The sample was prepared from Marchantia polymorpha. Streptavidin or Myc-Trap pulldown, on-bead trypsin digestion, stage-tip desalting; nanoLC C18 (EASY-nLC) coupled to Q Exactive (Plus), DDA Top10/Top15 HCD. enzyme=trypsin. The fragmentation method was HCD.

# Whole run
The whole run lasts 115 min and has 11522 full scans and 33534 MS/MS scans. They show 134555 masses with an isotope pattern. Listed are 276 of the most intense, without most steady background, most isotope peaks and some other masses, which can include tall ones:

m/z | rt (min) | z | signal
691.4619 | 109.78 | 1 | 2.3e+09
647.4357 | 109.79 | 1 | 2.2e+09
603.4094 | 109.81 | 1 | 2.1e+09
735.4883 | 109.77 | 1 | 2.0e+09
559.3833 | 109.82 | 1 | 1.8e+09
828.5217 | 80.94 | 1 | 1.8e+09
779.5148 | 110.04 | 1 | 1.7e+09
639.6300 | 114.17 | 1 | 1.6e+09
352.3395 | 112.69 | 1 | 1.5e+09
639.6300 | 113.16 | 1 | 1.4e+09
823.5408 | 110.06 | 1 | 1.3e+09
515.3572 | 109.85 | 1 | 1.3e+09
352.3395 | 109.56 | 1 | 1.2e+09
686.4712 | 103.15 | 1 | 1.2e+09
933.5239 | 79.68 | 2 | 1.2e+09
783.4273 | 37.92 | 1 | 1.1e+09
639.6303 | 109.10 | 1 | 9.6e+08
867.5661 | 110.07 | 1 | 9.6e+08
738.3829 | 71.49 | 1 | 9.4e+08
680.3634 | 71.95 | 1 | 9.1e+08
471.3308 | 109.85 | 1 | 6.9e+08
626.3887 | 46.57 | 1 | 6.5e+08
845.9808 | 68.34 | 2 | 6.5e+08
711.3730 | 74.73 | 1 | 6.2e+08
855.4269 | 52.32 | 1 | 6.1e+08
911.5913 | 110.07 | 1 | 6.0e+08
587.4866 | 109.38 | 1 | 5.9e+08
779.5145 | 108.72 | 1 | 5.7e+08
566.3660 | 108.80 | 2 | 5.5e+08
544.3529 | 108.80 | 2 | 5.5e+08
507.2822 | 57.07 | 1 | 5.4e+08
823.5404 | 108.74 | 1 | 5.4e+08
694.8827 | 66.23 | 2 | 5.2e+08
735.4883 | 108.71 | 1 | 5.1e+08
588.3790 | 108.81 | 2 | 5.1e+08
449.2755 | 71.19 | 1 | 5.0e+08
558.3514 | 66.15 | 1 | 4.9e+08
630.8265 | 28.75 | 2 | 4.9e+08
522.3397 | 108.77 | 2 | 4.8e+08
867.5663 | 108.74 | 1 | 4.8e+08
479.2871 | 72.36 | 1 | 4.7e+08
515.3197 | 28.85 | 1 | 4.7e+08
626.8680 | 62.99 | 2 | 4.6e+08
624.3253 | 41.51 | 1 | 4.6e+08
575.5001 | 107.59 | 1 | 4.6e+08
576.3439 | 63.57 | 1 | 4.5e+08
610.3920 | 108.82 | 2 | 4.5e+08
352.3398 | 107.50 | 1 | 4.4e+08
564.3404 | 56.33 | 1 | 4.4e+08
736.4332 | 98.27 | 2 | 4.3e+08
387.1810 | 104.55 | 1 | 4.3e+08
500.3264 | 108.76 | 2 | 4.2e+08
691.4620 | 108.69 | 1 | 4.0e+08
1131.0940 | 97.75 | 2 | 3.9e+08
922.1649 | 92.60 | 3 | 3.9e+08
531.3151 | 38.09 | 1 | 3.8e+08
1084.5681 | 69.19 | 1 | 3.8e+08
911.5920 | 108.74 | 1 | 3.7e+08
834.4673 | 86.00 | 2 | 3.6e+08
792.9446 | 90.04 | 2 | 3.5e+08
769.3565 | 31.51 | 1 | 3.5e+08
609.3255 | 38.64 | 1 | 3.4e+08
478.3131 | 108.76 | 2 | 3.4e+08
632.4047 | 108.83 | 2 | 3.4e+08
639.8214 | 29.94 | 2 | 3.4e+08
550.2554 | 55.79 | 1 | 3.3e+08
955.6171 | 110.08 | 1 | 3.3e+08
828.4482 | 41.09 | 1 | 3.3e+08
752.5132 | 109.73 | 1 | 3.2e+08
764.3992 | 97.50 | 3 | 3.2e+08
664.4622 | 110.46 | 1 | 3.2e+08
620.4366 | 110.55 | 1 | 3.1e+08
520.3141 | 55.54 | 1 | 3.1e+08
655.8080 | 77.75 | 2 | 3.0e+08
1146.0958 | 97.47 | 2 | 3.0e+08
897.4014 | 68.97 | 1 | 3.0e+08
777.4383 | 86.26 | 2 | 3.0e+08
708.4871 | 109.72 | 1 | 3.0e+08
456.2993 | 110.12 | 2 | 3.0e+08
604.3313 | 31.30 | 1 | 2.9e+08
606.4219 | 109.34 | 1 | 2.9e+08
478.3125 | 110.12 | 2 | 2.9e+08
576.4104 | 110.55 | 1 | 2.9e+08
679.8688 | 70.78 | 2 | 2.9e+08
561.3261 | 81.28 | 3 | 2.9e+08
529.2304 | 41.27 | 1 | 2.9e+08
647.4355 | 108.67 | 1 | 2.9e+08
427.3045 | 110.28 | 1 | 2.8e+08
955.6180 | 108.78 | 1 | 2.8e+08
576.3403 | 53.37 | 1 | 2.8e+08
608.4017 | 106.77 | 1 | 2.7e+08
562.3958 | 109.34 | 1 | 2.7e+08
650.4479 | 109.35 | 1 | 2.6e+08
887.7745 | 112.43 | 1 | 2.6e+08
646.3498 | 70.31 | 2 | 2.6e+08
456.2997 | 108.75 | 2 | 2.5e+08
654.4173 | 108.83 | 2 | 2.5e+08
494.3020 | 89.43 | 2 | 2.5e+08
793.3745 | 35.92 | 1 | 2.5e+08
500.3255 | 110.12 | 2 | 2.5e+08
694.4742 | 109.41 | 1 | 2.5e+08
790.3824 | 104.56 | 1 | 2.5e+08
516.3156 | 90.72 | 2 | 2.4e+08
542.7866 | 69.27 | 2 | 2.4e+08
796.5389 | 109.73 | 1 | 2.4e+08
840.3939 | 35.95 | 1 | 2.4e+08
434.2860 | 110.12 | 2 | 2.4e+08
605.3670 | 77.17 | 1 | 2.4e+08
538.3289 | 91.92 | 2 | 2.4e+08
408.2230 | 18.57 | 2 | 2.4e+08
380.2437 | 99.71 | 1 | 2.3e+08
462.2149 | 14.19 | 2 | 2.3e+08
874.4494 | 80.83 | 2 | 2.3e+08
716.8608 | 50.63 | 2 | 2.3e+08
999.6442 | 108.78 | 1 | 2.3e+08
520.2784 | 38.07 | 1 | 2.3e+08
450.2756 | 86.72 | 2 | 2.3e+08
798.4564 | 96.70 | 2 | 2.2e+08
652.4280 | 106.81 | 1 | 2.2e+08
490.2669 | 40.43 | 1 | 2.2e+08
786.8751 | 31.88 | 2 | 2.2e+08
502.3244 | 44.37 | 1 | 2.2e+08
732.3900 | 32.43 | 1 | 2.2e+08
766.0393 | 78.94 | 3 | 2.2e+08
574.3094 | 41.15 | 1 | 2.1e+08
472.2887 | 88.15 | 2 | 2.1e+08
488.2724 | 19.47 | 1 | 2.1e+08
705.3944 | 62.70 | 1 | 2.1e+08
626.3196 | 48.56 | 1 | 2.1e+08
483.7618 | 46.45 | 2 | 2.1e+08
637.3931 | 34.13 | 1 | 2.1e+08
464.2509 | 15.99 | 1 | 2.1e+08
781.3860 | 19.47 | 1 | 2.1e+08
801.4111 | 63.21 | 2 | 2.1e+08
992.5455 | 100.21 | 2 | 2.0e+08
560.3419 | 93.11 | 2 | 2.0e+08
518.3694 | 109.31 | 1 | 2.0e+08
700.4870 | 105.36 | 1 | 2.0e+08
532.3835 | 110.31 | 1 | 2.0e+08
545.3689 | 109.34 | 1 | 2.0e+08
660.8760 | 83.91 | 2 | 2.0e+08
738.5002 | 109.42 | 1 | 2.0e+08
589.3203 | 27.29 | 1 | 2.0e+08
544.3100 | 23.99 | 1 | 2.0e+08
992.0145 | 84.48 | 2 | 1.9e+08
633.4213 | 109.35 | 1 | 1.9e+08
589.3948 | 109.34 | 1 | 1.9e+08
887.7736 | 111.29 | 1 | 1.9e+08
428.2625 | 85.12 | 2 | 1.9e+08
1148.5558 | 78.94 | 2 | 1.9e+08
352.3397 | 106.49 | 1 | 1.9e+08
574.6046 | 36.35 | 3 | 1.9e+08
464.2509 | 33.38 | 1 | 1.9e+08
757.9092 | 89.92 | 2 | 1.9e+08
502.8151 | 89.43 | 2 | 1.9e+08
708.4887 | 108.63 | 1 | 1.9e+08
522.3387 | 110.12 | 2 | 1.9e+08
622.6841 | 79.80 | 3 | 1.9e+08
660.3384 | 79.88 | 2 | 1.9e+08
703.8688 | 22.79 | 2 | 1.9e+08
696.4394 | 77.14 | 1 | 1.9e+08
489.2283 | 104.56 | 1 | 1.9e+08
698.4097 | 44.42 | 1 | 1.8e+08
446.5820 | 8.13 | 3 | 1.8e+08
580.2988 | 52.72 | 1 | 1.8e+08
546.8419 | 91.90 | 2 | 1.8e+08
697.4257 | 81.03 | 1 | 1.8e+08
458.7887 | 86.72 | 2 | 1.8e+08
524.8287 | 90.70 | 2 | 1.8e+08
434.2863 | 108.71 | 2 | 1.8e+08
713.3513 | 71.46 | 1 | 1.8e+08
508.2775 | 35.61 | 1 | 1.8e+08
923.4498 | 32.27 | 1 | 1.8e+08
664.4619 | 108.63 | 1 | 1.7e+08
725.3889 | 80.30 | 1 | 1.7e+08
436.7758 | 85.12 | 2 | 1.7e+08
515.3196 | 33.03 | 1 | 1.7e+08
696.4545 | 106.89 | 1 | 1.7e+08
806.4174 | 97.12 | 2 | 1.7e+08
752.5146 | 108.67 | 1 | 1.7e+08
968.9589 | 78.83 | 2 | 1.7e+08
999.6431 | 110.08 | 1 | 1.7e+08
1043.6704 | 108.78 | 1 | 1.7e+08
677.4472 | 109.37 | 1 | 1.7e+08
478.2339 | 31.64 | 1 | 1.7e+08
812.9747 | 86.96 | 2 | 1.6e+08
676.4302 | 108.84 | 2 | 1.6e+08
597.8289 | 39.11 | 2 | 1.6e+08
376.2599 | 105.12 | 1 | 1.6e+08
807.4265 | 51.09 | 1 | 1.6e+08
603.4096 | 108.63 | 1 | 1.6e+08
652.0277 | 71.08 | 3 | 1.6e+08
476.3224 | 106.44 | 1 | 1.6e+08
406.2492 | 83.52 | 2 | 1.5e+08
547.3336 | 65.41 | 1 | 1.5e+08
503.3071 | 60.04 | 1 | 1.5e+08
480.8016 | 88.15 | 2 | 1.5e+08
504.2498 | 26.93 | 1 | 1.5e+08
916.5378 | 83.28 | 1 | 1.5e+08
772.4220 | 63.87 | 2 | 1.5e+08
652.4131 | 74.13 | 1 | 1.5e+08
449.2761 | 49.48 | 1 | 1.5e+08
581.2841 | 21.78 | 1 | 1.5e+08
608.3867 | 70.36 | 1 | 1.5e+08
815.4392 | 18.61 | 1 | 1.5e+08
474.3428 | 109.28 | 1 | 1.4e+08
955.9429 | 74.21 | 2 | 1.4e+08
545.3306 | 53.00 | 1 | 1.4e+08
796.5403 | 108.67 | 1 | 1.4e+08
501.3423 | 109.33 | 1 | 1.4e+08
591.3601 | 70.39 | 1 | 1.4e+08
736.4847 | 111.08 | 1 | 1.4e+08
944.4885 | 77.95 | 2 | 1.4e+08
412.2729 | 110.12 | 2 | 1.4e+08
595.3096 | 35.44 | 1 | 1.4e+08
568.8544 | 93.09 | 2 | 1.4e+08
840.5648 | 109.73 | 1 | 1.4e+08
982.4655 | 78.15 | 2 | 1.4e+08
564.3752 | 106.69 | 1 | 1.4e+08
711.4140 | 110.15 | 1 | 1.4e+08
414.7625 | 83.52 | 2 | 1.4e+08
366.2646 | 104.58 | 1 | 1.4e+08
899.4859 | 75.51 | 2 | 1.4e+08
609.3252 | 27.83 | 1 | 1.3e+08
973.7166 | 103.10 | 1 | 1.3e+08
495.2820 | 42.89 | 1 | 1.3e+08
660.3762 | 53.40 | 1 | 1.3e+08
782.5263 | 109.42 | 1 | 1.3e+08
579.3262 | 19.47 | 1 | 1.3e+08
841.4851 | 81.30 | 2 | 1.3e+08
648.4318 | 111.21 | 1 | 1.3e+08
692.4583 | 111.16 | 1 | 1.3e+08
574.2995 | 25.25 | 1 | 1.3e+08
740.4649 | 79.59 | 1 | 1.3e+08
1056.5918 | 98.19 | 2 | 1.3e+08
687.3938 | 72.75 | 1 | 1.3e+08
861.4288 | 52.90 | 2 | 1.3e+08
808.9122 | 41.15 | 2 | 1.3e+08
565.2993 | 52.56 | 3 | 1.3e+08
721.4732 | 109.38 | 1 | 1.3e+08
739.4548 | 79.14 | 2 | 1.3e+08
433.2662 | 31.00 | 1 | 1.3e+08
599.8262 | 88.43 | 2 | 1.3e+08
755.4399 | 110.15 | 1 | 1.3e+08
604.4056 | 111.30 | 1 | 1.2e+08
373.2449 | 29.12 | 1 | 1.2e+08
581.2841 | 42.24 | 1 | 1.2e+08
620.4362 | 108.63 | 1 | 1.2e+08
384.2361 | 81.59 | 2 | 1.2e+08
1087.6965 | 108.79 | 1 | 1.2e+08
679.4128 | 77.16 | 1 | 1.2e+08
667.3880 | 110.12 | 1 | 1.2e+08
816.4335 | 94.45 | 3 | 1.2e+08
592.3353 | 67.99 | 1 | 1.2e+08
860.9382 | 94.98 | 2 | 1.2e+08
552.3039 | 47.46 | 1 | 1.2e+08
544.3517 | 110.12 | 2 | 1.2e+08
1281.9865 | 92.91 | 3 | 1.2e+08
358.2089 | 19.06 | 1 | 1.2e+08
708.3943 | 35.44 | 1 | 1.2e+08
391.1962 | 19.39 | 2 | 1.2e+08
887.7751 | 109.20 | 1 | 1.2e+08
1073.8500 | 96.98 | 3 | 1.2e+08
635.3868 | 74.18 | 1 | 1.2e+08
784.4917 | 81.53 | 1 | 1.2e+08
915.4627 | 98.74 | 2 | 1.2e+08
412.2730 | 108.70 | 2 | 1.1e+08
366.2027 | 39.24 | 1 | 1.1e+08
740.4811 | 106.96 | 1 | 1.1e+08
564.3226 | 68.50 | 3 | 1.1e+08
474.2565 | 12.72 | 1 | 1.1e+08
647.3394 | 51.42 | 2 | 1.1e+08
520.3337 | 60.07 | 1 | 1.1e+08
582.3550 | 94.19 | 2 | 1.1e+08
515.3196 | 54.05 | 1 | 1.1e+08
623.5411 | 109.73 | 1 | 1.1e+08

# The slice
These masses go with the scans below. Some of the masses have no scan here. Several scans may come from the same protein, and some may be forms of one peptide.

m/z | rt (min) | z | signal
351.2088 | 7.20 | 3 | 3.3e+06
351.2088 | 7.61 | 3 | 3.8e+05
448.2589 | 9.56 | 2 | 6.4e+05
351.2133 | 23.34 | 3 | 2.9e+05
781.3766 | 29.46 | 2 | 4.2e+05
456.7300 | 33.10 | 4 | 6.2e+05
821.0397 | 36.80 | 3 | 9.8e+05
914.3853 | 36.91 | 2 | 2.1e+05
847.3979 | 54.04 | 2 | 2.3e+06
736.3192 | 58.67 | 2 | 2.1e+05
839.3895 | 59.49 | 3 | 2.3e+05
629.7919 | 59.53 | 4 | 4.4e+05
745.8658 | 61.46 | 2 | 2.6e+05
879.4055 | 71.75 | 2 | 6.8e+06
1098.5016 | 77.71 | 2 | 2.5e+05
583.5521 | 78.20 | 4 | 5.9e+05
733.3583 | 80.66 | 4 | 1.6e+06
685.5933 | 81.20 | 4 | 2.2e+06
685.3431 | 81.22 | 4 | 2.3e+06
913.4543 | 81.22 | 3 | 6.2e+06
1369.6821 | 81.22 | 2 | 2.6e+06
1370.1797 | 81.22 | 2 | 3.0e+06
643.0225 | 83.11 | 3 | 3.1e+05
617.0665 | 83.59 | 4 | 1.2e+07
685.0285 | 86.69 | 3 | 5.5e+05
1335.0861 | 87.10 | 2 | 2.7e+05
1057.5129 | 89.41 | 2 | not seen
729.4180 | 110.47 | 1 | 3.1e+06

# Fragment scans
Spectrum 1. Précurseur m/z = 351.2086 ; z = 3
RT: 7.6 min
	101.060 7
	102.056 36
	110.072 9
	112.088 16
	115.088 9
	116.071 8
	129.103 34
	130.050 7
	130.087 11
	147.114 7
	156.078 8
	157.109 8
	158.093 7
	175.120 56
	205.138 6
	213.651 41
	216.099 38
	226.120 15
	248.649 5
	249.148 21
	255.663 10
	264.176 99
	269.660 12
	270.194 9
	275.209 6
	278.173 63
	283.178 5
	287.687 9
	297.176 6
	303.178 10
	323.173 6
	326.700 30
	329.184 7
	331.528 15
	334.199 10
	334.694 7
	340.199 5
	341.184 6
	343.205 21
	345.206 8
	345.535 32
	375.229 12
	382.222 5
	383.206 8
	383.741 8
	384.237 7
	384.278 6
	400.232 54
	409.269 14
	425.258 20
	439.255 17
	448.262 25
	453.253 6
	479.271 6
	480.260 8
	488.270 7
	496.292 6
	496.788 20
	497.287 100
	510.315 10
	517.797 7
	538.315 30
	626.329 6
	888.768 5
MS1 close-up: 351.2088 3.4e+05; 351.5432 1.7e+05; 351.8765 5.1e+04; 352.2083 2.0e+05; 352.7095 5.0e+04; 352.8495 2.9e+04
Peptide matches:
#1 RIREPPQR, probability 0.99
Fragment matches: 497.287: y4, 278.173: b4 2+, 175.120: y1, 400.232: y3, 213.651: b3 2+, 102.056: E immonium, 345.535: precursor-NH3 3+, 326.700: b5 2+, 538.315: b4-NH3, 448.262: y7 2+, 249.148: y4 2+, 439.255: b7 2+, 112.088: R-NH3 immonium, 226.120: int(PQ), 409.269: b3-NH3, 269.660: b4-NH3 2+, 375.229: b6 2+, 303.178: y2, 270.194: b2, 157.109: y1-H2O, 383.206: y3-NH3, 480.260: y4-NH3, 345.206: precursor-H2O 3+, 158.093: y1-NH3, 496.292: int(IREP), 626.329: y5, 323.173: int(PPQ), 205.138: b3-NH3 2+, 382.222: y3-H2O

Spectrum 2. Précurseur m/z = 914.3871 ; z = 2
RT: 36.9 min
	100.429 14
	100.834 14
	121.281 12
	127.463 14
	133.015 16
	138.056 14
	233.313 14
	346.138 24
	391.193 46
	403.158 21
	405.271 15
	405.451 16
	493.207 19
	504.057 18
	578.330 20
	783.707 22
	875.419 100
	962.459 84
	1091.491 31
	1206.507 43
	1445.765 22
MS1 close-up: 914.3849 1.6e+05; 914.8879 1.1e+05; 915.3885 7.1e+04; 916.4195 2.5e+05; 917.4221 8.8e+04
Peptide matches:
#1 SSGNFEDESPNSSVSER, probability 0.90
Fragment matches: 875.419: y8, 962.459: y9, 391.193: y3, 1206.507: y11, 1091.491: y10, 346.138: b4, 493.207: b5

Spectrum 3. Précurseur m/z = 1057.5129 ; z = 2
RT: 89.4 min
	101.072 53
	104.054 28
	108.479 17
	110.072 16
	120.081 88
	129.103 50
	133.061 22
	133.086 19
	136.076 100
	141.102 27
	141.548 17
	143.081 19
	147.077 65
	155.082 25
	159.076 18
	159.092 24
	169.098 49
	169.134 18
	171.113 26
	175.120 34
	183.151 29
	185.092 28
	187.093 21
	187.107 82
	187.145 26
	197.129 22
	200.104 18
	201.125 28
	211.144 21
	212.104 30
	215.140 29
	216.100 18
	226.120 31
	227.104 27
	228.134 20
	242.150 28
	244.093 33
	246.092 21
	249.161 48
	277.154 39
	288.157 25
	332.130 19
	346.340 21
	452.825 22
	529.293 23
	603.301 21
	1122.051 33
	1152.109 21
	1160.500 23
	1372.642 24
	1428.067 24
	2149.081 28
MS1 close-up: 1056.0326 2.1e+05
Peptide matches: no reliable match

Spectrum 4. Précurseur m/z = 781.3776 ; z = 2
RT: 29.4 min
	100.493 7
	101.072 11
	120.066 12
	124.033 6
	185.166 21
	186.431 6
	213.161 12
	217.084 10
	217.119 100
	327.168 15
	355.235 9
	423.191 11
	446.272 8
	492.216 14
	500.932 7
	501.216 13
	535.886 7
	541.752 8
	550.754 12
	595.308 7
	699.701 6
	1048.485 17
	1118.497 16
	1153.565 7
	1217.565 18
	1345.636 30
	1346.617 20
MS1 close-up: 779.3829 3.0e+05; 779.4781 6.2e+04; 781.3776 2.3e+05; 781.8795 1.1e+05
Peptide matches:
#1 RANEDSATSSVVQPT, probability 0.90
Fragment matches: 217.119: y2, 1345.636: b13, 1217.565: b12, 1118.497: b11, 327.168: y3-H2O, 501.216: b10-H2O 2+, 120.066: y1, 550.754: b11-H2O 2+, 423.191: b8 2+, 101.072: Q immonium

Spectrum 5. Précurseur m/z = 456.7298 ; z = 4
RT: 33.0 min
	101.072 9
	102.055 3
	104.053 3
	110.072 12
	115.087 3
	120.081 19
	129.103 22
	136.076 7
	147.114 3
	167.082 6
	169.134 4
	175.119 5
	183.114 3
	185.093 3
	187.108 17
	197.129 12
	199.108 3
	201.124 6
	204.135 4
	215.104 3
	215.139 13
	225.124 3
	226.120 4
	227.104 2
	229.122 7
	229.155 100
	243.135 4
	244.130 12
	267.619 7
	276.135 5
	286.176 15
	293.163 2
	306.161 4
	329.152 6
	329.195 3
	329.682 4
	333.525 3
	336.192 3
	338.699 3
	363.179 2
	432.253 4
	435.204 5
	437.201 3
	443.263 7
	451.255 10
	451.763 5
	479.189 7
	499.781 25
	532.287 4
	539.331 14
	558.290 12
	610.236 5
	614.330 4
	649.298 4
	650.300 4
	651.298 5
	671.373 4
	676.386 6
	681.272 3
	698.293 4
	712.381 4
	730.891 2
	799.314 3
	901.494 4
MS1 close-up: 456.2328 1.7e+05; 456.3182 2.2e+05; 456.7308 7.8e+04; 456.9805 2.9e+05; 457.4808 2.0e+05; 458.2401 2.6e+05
Peptide matches:
#1 QTHEMAQPPQHPLGPR, probability 0.90
Fragment matches: 499.781: y9 2+, 539.331: y5, 110.072: H immonium, 451.255: y8 2+, 101.072: a1, 479.189: b4-NH3, 676.386: y6, 610.236: b5-NH3, 175.119: y1, 698.293: b6, 901.494: y8, 104.053: M immonium, 681.272: b6-NH3, 329.195: y3, 333.525: y9 3+, 338.699: y6 2+, 102.055: E immonium, 363.179: int(PQH)

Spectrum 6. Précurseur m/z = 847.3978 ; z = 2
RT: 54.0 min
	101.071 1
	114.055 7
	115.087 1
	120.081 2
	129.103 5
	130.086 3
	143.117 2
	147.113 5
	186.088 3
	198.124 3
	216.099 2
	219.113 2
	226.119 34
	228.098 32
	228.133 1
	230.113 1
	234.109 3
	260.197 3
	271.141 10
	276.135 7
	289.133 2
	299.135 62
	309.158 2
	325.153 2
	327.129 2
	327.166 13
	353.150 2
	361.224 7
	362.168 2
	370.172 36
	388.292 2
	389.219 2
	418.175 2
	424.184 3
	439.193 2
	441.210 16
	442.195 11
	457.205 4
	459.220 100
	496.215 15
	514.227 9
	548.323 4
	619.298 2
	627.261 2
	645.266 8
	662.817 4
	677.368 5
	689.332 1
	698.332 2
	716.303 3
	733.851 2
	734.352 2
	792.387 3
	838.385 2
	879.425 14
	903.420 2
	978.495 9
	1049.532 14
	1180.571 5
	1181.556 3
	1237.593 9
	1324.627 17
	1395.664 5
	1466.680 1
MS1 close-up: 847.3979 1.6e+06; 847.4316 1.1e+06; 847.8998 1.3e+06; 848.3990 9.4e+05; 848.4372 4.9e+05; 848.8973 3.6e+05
Peptide matches:
#1 [Acetyl]-ANAASGMAVSDEC[Carbamidomethyl]KLK, probability 0.99
Fragment matches: 299.135: b3, 370.172: b4, 228.098: b2, 1324.627: y12, 496.215: b6-H2O, 879.425: y7, 1049.532: y9, 271.141: a3, 1237.593: y11, 978.495: y8, 514.227: b6, 645.266: b7, 114.055: b1, 1395.664: y13, 129.103: y1-H2O, 1180.571: y10, 147.113: y1, 677.368: y5, 548.323: y4, 457.205: b5, 662.817: y12 2+, 792.387: y6, 186.088: int(NA), 260.197: y2, 130.086: y1-NH3, 716.303: b8, 289.133: int(C[Carbamidomethyl]K), 439.193: b5-H2O, 698.332: y13 2+, 388.292: y3, 216.099: int(ASG), 627.261: b7-H2O, 734.352: y14 2+ iso1, 733.851: y14 2+, 418.175: int(EC[Carbamidomethyl]K), 619.298: y11 2+, 353.150: b4-NH3, 689.332: y13-H2O 2+, 230.113: int(AAS)

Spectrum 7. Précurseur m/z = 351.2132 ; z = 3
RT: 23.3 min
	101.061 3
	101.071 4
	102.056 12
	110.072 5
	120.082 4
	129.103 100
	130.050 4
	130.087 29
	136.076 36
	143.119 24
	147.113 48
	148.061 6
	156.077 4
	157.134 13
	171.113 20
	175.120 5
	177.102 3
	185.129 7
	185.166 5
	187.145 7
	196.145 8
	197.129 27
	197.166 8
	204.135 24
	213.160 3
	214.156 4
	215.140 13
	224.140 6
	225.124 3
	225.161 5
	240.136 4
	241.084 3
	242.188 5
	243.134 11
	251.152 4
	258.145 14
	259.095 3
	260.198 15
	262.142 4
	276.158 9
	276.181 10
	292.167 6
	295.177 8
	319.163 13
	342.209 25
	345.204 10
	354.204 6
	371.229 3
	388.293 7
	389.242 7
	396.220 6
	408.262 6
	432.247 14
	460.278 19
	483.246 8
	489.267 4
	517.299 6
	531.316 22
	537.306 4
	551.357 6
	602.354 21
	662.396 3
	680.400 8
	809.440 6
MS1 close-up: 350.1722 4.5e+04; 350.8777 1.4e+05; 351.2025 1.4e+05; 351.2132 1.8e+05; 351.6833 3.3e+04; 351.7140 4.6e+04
Peptide matches:
#1 KLEEYKLK picked at isotope +1, probability 0.99
Fragment matches: 129.103: y1-H2O, 147.113: y1, 136.076: Y immonium, 130.087: y1-NH3, 260.198: y2, 102.056: E immonium, 345.204: precursor-NH3 3+, 276.181: y4 2+, 680.400: y5, 483.246: b4-NH3, 388.293: y3, 809.440: y6, 354.204: b3-NH3, 396.220: b6 2+, 551.357: y4, 242.188: b2, 225.161: b2-NH3, 371.229: b3, 662.396: y5-H2O

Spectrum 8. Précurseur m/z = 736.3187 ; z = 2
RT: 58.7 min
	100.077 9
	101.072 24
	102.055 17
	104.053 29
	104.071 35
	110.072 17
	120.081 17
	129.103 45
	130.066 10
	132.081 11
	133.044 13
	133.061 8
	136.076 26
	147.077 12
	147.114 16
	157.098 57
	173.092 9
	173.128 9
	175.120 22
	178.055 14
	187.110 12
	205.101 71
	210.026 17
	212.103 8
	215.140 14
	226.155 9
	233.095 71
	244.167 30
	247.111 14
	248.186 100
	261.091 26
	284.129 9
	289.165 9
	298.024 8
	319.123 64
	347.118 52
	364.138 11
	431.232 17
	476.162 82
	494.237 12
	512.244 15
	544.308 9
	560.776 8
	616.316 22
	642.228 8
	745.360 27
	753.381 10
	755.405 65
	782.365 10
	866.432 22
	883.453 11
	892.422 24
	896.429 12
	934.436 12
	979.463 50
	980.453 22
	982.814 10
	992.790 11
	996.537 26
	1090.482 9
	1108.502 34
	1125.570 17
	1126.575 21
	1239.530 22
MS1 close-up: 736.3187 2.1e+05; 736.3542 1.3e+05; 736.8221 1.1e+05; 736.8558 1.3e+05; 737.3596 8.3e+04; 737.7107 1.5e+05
Peptide matches:
#1 TMMESFENNVNR, probability 0.99
Fragment matches: 233.095: b2, 205.101: a2, 979.463: y8, 1108.502: y9, 104.053: M immonium, 745.360: y6, 892.422: y7, 175.120: y1, 1239.530: y10, 616.316: y5, 120.081: F immonium, 102.055: E immonium, 364.138: b3, 289.165: y2, 1090.482: y9-H2O

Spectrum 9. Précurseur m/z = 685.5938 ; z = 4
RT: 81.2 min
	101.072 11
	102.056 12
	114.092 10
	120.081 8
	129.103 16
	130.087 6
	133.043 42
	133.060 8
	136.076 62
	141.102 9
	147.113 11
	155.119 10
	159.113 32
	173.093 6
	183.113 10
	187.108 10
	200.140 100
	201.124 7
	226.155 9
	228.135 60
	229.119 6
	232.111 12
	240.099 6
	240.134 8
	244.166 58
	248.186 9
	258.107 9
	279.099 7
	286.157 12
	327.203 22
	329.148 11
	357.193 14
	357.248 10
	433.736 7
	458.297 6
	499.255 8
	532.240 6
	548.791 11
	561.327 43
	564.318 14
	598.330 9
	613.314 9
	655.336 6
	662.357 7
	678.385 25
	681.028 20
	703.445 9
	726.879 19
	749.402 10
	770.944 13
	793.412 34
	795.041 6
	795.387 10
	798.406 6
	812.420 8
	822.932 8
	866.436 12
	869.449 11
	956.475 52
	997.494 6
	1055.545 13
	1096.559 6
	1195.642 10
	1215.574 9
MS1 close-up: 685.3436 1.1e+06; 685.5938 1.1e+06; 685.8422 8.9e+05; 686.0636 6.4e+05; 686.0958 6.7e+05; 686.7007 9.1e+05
Peptide matches:
#1 NIVEQAAVRDVQEAC[Carbamidomethyl]VYDGYTLPK picked at isotope +1, probability 0.99
Fragment matches: 200.140: a2, 136.076: Y immonium, 228.135: b2, 244.166: y2, 956.475: y8, 133.043: C(cam) immonium, 793.412: y7, 678.385: y6, 327.203: b3, 726.879: b13 2+, 129.103: y1-H2O, 1055.545: y9, 102.056: E immonium, 147.113: y1, 329.148: int(EQA), 548.791: b10 2+, 101.072: Q immonium, 357.248: y3, 1195.642: b11, 598.330: b11 2+, 258.107: int(EQ), 1215.574: y10, 226.155: y2-H2O, 662.357: b12 2+, 201.124: int(VE-CO), 279.099: int(YD), 655.336: b6, 229.119: int(VE), 458.297: y4, 130.087: y1-NH3, 240.099: int(EQ-H2O)

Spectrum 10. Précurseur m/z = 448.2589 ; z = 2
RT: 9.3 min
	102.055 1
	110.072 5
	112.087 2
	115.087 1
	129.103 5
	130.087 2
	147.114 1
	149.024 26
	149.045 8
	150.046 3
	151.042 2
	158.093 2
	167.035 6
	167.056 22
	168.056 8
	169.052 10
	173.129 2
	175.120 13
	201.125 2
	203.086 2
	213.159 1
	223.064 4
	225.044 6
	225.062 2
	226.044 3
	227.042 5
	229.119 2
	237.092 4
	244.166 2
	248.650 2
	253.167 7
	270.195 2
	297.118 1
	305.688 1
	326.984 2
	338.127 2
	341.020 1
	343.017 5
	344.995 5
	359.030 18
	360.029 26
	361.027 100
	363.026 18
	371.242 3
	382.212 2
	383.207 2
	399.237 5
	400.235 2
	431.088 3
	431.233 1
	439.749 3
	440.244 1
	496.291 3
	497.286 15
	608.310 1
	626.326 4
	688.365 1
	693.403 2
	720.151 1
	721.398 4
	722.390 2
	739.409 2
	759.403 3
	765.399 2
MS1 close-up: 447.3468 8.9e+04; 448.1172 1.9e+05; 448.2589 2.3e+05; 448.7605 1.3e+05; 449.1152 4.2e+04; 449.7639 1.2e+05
Peptide matches:
#1 IREPPQR, probability 0.40
#2 another sequence or form, probability 0.60
Fragment matches: 497.286: y4, 175.120: y1, 253.167: b2-NH3, 399.237: b3, 721.398: b6, 626.326: y5, 496.291: b4, 439.749: precursor-NH3 2+, 371.242: a3, 270.195: b2, 765.399: y6-NH3, 248.650: b4 2+, 400.235: y3, 158.093: y1-NH3, 112.087: R-NH3 immonium, 382.212: b3-NH3, 383.207: y3-NH3, 608.310: y5-H2O, 102.055: E immonium

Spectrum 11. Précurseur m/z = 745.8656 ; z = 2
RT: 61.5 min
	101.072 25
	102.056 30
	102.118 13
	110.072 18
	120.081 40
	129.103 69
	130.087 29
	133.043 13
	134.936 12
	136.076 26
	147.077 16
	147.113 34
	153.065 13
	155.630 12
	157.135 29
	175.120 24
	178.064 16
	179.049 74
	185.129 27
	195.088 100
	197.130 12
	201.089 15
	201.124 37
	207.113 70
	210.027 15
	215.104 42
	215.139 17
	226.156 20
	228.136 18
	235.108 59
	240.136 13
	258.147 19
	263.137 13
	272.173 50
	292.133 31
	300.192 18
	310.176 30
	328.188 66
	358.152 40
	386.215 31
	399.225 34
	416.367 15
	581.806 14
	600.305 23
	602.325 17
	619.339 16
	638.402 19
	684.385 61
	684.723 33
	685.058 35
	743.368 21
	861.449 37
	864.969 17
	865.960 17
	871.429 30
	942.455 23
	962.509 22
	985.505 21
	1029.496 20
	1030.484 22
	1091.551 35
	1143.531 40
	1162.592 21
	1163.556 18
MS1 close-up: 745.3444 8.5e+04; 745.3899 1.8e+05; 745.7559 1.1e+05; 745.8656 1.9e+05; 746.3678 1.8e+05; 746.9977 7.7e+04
Peptide matches:
#1 SFINSAQDEINPR, probability 0.99
Fragment matches: 207.113: a2, 235.108: b2, 272.173: y2, 1143.531: y10, 120.081: F immonium, 386.215: y3, 871.429: y7, 102.056: E immonium, 101.072: Q immonium, 175.120: y1, 942.455: y8, 743.368: y6, 1029.496: y9

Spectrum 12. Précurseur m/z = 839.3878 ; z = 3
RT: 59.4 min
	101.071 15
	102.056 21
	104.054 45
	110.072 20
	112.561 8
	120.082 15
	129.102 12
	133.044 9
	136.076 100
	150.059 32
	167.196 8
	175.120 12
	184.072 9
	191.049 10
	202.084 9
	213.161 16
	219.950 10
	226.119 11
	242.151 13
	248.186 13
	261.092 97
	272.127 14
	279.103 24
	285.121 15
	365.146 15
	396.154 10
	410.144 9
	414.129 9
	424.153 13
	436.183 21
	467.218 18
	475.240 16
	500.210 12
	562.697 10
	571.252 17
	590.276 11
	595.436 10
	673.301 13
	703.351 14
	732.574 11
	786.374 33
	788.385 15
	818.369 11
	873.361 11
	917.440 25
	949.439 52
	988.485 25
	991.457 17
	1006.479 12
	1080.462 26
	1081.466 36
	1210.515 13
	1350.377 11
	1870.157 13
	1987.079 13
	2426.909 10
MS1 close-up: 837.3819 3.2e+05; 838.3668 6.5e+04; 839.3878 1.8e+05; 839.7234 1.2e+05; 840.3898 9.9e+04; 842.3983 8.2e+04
Peptide matches:
#1 NSYAVPHNESSDQVAVDIDYHR, probability 0.99
Fragment matches: 136.076: Y immonium, 1081.466: b10-H2O, 988.485: y8, 917.440: y7, 436.183: b4, 102.056: E immonium, 110.072: H immonium, 991.457: y17 2+, 475.240: y3, 365.146: b3, 101.071: Q immonium, 703.351: y5, 175.120: y1, 818.369: y6, 590.276: y4, 184.072: b2-H2O, 202.084: b2

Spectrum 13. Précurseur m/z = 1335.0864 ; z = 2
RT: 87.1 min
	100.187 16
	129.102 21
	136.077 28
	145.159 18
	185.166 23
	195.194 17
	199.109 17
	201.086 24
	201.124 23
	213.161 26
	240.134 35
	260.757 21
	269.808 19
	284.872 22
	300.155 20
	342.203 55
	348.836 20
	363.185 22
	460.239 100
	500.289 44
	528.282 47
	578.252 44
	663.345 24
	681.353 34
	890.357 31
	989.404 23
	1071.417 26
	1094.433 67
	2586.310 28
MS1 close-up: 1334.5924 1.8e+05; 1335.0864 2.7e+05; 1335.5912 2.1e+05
Peptide matches: no peptide assigned

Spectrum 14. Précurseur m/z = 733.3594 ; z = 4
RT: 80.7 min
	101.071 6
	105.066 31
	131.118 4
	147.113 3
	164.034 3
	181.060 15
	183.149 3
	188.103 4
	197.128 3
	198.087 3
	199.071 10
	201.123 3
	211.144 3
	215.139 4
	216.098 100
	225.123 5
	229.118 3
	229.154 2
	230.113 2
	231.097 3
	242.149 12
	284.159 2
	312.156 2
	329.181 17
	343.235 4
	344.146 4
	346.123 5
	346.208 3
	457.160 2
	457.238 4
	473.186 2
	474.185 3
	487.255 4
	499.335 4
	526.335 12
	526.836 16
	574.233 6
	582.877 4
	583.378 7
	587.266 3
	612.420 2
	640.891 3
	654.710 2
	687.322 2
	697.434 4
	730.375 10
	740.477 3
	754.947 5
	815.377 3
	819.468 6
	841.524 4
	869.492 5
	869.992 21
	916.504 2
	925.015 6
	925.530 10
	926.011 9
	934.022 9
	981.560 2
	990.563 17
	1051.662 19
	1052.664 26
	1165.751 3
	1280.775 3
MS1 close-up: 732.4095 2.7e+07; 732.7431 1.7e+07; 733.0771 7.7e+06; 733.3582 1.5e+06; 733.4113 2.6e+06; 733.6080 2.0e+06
Peptide matches:
#1 ELDGVHYELQATDPTEMDIEVIKER, probability 0.60
#2 another sequence or form, probability 0.40
Fragment matches: 730.375: y12 2+, 101.071: Q immonium, 225.123: b2-H2O, 869.492: y7-NH3, 215.139: a2, 487.255: y12 3+

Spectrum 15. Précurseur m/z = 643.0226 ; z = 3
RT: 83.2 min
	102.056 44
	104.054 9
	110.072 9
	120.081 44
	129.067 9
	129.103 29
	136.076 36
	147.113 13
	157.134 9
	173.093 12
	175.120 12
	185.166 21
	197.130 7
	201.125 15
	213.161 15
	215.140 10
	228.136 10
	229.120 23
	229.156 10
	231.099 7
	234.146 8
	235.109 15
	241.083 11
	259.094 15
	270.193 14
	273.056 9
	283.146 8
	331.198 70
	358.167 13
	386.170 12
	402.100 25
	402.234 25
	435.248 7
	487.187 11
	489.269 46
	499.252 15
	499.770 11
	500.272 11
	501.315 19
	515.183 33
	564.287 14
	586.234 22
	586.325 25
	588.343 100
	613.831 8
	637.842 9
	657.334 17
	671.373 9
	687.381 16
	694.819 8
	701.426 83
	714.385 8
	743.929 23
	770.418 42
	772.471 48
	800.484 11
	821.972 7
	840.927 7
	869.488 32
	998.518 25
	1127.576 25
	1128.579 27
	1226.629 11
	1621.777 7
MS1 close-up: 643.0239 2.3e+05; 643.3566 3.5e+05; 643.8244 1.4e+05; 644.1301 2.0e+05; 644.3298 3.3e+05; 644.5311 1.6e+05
Peptide matches:
#1 SNIRDAIVEEVLVSAPSK, probability 0.99
Fragment matches: 588.343: y6, 701.426: y7, 331.198: y3, 489.269: y5, 102.056: E immonium, 770.418: b7, 869.488: b8, 129.103: y1-H2O, 1128.579: b10 iso1, 402.234: y4, 1127.576: b10, 998.518: b9, 229.120: int(VE), 185.166: int(IV-CO), 657.334: b6, 213.161: int(IV), 259.094: int(EE), 201.125: int(VE-CO), 270.193: int(IR), 564.287: b10 2+, 147.113: y1, 500.272: b9 2+ iso1, 800.484: y8, 1226.629: b11, 499.770: b9 2+, 241.083: int(EE-H2O), 228.136: int(NI), 234.146: y2, 613.831: b11 2+, 231.099: int(EE-CO), 435.248: b8 2+

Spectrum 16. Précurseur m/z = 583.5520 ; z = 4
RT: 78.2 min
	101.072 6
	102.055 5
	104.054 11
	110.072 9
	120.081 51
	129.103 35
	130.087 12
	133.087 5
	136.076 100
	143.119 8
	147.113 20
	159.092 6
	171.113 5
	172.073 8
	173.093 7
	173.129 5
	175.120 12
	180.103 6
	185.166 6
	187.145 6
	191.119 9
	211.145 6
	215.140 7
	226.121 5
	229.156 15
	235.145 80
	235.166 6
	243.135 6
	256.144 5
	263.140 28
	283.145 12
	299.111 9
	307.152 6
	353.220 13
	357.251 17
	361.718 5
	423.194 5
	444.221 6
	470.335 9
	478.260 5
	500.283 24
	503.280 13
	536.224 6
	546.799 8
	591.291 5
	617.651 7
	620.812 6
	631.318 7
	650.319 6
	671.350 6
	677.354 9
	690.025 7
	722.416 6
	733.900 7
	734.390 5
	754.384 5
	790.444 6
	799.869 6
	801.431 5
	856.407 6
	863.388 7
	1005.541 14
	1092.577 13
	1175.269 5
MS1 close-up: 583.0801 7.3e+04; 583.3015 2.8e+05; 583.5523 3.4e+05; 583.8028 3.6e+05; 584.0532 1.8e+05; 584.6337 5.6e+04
Peptide matches:
#1 VYFADKEGNTISPWHDIPLK picked at isotope +1, probability 0.90
Fragment matches: 136.076: Y immonium, 235.145: a2, 120.081: F immonium, 129.103: y1-H2O, 263.140: b2, 147.113: y1, 357.251: y3, 503.280: y8 2+, 1092.577: y9, 130.087: y1-NH3, 110.072: H immonium, 470.335: y4, 546.799: y9 2+, 172.073: int(GN), 690.025: y18 3+, 215.140: int(TI), 536.224: int(PWHD), 187.145: int(TI-CO), 722.416: y6, 211.145: int(IP), 159.092: W immonium, 361.718: y6 2+, 102.055: E immonium

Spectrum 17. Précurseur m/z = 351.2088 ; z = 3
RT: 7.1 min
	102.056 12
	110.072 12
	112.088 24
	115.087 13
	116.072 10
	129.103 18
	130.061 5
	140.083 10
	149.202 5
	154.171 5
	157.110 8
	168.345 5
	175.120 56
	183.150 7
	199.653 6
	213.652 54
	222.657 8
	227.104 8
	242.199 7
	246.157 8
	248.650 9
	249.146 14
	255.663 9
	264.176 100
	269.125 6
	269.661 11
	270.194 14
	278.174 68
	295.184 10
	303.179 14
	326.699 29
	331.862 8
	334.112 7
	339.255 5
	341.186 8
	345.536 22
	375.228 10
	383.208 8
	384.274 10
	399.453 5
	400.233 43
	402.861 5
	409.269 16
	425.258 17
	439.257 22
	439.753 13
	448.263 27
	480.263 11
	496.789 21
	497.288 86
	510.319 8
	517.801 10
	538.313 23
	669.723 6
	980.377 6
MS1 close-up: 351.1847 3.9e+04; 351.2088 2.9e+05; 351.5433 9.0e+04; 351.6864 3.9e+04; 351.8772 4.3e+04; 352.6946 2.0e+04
Same precursor as scan 1. The peaks in common include scan 1's b6 2+, b7 2+, y1, y2, y3, y4, y4 2+ and y7 2+.
Peptide matches:
#1 RIREPPQR, probability 0.99
Fragment matches: 497.288: y4, 278.174: b4 2+, 175.120: y1, 213.652: b3 2+, 400.233: y3, 326.699: b5 2+, 448.263: y7 2+, 112.088: R-NH3 immonium, 538.313: b4-NH3, 439.257: b7 2+, 345.536: precursor-NH3 3+, 409.269: b3-NH3, 249.146: y4 2+, 303.179: y2, 270.194: b2, 439.753: y7-NH3 2+, 102.056: E immonium, 269.661: b4-NH3 2+, 480.263: y4-NH3, 375.228: b6 2+, 157.110: y1-H2O, 383.208: y3-NH3, 227.104: int(EP), 242.199: a2

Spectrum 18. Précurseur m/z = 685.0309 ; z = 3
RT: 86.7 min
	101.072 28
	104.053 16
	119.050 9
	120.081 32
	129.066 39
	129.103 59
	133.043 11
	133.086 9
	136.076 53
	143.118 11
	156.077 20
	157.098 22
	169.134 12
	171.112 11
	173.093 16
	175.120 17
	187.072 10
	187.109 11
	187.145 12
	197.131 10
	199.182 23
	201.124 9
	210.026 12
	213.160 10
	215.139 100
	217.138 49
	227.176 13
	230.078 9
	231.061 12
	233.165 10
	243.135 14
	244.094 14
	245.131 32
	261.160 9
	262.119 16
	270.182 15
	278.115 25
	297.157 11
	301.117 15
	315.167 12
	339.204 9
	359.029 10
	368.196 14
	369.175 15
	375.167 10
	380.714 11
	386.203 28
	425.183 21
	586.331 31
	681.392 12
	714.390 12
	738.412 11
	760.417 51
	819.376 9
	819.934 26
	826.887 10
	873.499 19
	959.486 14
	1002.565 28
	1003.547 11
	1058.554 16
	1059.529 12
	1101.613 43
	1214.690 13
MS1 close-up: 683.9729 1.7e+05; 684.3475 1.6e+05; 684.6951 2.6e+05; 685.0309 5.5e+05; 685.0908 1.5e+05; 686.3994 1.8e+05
Peptide matches:
#1 AGDGLYNFIVEIPKETSAK picked at isotope +1, probability 0.99
Fragment matches: 129.103: y1-H2O, 136.076: Y immonium, 760.417: y7, 1101.613: y10, 129.066: b2, 120.081: F immonium, 101.072: a2, 1002.565: y9, 819.934: y14 2+, 425.183: int(YNF), 873.499: y8, 301.117: b4, 244.094: b3, 1214.690: y11, 681.392: y12 2+, 738.412: y13 2+, 380.714: y7 2+, 201.124: y2-NH3, 230.078: int(GDG)

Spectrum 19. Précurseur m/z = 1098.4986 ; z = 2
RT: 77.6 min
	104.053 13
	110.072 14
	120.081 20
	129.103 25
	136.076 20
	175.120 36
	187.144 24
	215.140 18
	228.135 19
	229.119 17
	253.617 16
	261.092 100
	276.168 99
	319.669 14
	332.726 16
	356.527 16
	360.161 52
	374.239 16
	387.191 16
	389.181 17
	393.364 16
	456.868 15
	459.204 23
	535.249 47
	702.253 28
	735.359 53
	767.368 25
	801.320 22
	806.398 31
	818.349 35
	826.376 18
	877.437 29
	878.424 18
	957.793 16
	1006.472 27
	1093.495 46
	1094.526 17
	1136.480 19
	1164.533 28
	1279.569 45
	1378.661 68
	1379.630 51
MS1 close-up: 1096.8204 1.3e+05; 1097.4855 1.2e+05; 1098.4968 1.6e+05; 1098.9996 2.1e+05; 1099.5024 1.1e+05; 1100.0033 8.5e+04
Peptide matches:
#1 MEVMNNVVDASEAASLSGDTR, probability 0.99
Fragment matches: 261.092: b2, 276.168: y2, 1378.661: y14, 735.359: y7, 360.161: b3, 535.249: y5, 1093.495: y11, 1279.569: y13, 175.120: y1, 818.349: b7, 806.398: y8, 877.437: y9, 1164.533: y12, 702.253: b6-NH3, 1006.472: y10, 459.204: int(VMNN), 801.320: b7-NH3, 229.119: int(EV), 104.053: M immonium

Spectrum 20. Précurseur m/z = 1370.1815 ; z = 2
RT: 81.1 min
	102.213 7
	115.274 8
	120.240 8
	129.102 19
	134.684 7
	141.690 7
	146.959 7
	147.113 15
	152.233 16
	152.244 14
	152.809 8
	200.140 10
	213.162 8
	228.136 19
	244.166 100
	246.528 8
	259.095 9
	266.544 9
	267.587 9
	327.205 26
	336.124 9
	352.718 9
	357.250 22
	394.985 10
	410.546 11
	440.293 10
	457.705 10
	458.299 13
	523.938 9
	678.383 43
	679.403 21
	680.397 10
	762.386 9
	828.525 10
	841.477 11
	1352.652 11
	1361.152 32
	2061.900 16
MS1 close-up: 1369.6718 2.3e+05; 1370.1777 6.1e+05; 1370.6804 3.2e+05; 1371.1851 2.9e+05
Peptide matches:
#1 NIVEQAAVRDVQEAC[Carbamidomethyl]VYDGYTLPK picked at isotope +1, probability 0.90
Fragment matches: 244.166: y2, 678.383: y6, 1361.152: precursor-NH3 2+, 327.205: b3, 357.250: y3, 228.136: b2, 129.102: y1-H2O, 147.113: y1, 458.299: y4, 200.140: a2, 440.293: y4-H2O, 762.386: b14 2+, 213.162: int(IV)

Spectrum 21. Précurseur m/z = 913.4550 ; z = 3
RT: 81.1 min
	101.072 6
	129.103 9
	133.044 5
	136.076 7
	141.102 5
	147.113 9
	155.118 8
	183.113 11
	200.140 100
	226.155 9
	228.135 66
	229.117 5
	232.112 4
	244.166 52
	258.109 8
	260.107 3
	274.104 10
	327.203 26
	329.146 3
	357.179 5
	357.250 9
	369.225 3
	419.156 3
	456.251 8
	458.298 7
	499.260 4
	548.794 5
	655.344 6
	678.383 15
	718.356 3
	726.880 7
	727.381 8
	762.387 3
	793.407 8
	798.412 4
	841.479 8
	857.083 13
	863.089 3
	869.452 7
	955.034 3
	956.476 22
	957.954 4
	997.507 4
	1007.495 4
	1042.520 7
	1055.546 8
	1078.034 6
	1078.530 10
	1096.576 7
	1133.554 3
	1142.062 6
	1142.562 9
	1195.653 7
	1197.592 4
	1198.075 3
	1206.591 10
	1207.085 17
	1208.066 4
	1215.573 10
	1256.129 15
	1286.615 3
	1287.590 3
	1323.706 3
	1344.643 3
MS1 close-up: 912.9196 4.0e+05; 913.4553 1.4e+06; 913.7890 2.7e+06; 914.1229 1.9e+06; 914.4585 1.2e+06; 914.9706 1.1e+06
Peptide matches:
#1 NIVEQAAVRDVQEAC[Carbamidomethyl]VYDGYTLPK, probability 0.99
Fragment matches: 200.140: a2, 228.135: b2, 244.166: y2, 327.203: b3, 956.476: y8, 1207.085: y21 2+ iso1, 1256.129: y22 2+, 678.383: y6, 1215.573: y10, 1206.591: y21 2+, 1078.530: y19 2+ iso1, 1142.562: y20 2+ iso1, 129.103: y1-H2O, 147.113: y1, 226.155: y2-H2O, 357.250: y3, 456.251: b4, 1055.546: y9, 793.407: y7, 258.109: int(EQ), 727.381: b13 2+ iso1, 1096.576: b10, 136.076: Y immonium, 726.880: b13 2+, 458.298: y4, 1042.520: y18 2+, 1195.653: b11, 1078.034: y19 2+, 1142.062: y20 2+, 101.072: Q immonium, 655.344: b6, 357.179: int(VEQ), 229.117: int(VE), 548.794: b10 2+, 133.044: C(cam) immonium, 1197.592: y21-H2O 2+, 232.112: int(C[Carbamidomethyl]V-CO), 1286.615: y11, 1133.554: y20-NH3 2+, 718.356: b13-NH3 2+, 1198.075: y21-NH3 2+, 260.107: int(C[Carbamidomethyl]V), 1323.706: b12, 329.146: int(EQA), 762.387: b14 2+

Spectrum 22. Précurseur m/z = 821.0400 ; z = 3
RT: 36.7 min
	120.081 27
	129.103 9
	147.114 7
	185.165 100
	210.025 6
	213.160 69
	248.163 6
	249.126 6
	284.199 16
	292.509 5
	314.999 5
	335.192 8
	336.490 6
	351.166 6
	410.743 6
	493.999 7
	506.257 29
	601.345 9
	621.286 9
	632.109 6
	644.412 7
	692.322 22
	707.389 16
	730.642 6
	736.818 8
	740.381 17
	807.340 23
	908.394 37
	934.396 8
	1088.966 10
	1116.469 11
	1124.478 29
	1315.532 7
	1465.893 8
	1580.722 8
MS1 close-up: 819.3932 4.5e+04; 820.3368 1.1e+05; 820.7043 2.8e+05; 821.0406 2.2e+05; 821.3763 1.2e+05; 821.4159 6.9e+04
Peptide matches:
#1 LVASSTTNKEDDSGFTDADGNSTK picked at isotope +1, probability 0.90
Fragment matches: 185.165: a2, 213.160: b2, 908.394: y9, 506.257: y5, 1124.478: y22 2+, 120.081: F immonium, 807.340: y8, 692.322: y7, 284.199: b3, 1088.966: y21 2+, 129.103: y1-H2O, 621.286: y6, 335.192: y3, 147.114: y1, 249.126: int(FT), 248.163: y2

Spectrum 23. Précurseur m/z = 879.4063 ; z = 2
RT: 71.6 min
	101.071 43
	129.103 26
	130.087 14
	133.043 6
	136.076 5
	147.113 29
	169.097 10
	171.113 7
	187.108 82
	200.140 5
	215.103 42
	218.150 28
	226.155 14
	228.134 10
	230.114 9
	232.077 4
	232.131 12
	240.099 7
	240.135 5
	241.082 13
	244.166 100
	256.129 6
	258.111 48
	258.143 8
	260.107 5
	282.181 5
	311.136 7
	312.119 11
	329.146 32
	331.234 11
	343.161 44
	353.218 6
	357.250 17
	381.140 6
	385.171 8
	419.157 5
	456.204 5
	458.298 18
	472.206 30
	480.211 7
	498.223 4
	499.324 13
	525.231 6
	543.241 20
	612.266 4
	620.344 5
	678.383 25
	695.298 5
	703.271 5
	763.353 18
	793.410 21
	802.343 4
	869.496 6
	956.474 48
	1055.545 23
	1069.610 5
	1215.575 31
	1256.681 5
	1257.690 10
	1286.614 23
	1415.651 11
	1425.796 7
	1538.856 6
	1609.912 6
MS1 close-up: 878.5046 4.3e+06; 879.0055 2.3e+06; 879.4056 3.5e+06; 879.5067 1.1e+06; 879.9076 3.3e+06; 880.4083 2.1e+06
Against scan 21, the neutral mass is about 980.55 Da lighter. Shared peaks include scan 21's y3, y4, y6, y7, y8, y9, y10 and y11. Moved by the same mass: scan 21's b11 to 215.103 (b2 here), b12 to 343.161 (b3 here).
Peptide matches:
#1 DVQEAC[Carbamidomethyl]VYDGYTLPK, probability 0.99
Fragment matches: 244.166: y2, 187.108: a2, 258.111: int(QE), 956.474: y8, 343.161: b3, 101.071: Q immonium, 215.103: b2, 329.146: int(QEA), 1215.575: y10, 472.206: b4, 147.113: y1, 129.103: y1-H2O, 678.383: y6, 1286.614: y11, 1055.545: y9, 793.410: y7, 543.241: b5, 458.298: y4, 763.353: y13-H2O 2+, 357.250: y3, 226.155: y2-H2O, 130.087: y1-NH3, 1415.651: y12, 228.134: int(VQ), 230.114: int(QE-CO), 240.099: int(QE-H2O), 311.136: int(QEA-H2O), 133.043: C(cam) immonium, 525.231: b5-H2O, 200.140: int(VQ-CO), 703.271: b6, 260.107: int(C[Carbamidomethyl]V), 136.076: Y immonium, 232.077: int(AC[Carbamidomethyl]), 802.343: b7
Looks chimeric with: VASLLEGRLETSPALAK/2 at m/z 878.00, with 171.113: b2, 218.150: y2, 258.143: b3, 331.234: y3, 499.324: y5, 1256.681: b12

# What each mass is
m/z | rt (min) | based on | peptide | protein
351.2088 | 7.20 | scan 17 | RIREPPQR | 40S ribosomal protein S26 (A0A176W0N5)
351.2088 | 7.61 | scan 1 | RIREPPQR | 40S ribosomal protein S26 (A0A176W0N5)
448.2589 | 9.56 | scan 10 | IREPPQR (only a guess) | 40S ribosomal protein S26 (A0A176W0N5), if the peptide is right
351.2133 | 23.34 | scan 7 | KLEEYKLK picked at isotope +1 | Chlorophyll a-b binding protein, chloroplastic (A0A176WCV3)
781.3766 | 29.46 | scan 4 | RANEDSATSSVVQPT | GYF domain-containing protein (A0A176WEG7)
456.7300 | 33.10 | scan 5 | QTHEMAQPPQHPLGPR | GYF domain-containing protein (A0A176WEG7)
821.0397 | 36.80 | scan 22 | LVASSTTNKEDDSGFTDADGNSTK picked at isotope +1 | GYF domain-containing protein (A0A176WEG7)
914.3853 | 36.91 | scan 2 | SSGNFEDESPNSSVSER | GYF domain-containing protein (A0A176WEG7)
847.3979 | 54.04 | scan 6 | [Acetyl]-ANAASGMAVSDEC[Carbamidomethyl]KLK | ADF-H domain-containing protein (A0A176VEX0)
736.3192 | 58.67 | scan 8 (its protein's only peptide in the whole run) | TMMESFENNVNR | DNA-directed RNA polymerase subunit (A0A176VLP6) (rests on one peptide)
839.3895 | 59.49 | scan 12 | NSYAVPHNESSDQVAVDIDYHR | Eukaryotic translation initiation factor 3 subunit F (A0A176VM70)
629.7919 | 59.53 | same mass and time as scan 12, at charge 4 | NSYAVPHNESSDQVAVDIDYHR | Eukaryotic translation initiation factor 3 subunit F (A0A176VM70)
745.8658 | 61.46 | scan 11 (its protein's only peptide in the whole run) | SFINSAQDEINPR | TMPIT-like protein (A0A176VQG6) (rests on one peptide)
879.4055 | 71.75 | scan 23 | DVQEAC[Carbamidomethyl]VYDGYTLPK | 40S ribosomal protein S26 (A0A176W0N5)
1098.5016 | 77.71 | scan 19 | MEVMNNVVDASEAASLSGDTR | GYF domain-containing protein (A0A176WEG7)
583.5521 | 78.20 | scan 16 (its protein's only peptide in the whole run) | VYFADKEGNTISPWHDIPLK picked at isotope +1 | inorganic diphosphatase (A0A176VZA4) (rests on one peptide)
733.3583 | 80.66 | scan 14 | ELDGVHYELQATDPTEMDIEVIKER (uncertain) | ADF-H domain-containing protein (A0A176VEX0), if the peptide is right
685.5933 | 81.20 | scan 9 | NIVEQAAVRDVQEAC[Carbamidomethyl]VYDGYTLPK picked at isotope +1 | 40S ribosomal protein S26 (A0A176W0N5)
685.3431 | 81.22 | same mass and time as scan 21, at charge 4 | NIVEQAAVRDVQEAC[Carbamidomethyl]VYDGYTLPK | 40S ribosomal protein S26 (A0A176W0N5)
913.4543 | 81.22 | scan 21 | NIVEQAAVRDVQEAC[Carbamidomethyl]VYDGYTLPK | 40S ribosomal protein S26 (A0A176W0N5)
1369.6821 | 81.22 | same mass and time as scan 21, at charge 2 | NIVEQAAVRDVQEAC[Carbamidomethyl]VYDGYTLPK | 40S ribosomal protein S26 (A0A176W0N5)
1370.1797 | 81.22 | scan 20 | NIVEQAAVRDVQEAC[Carbamidomethyl]VYDGYTLPK picked at isotope +1 | 40S ribosomal protein S26 (A0A176W0N5)
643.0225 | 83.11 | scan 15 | SNIRDAIVEEVLVSAPSK | GYF domain-containing protein (A0A176WEG7)
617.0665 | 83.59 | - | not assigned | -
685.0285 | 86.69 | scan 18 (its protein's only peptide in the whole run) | AGDGLYNFIVEIPKETSAK picked at isotope +1 | inorganic diphosphatase (A0A176VZA4) (rests on one peptide)
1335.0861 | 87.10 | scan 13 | not assigned | -
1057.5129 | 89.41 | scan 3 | not assigned | -
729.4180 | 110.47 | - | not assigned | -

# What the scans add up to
- Scans 1, 9, 17, 20, 21 and 23: 3 peptides of 40S ribosomal protein S26 (AXG93_4542s1550, A0A176W0N5). These scans cover residues 43-66 and 93-100 of its 224 residues. Scan 10 may belong here too.
- Scans 2, 4, 5, 15, 19 and 22: 6 peptides of GYF domain-containing protein (AXG93_1962s1710, A0A176WEG7). These scans cover residues 459-475, 654-674, 983-998, 1479-1496, 1833-1847 and 1952-1975 of its 2012 residues.
- Scans 16 and 18: 2 peptides of inorganic diphosphatase (AXG93_2210s1200, A0A176VZA4). These scans cover residues 529-567 of its 749 residues.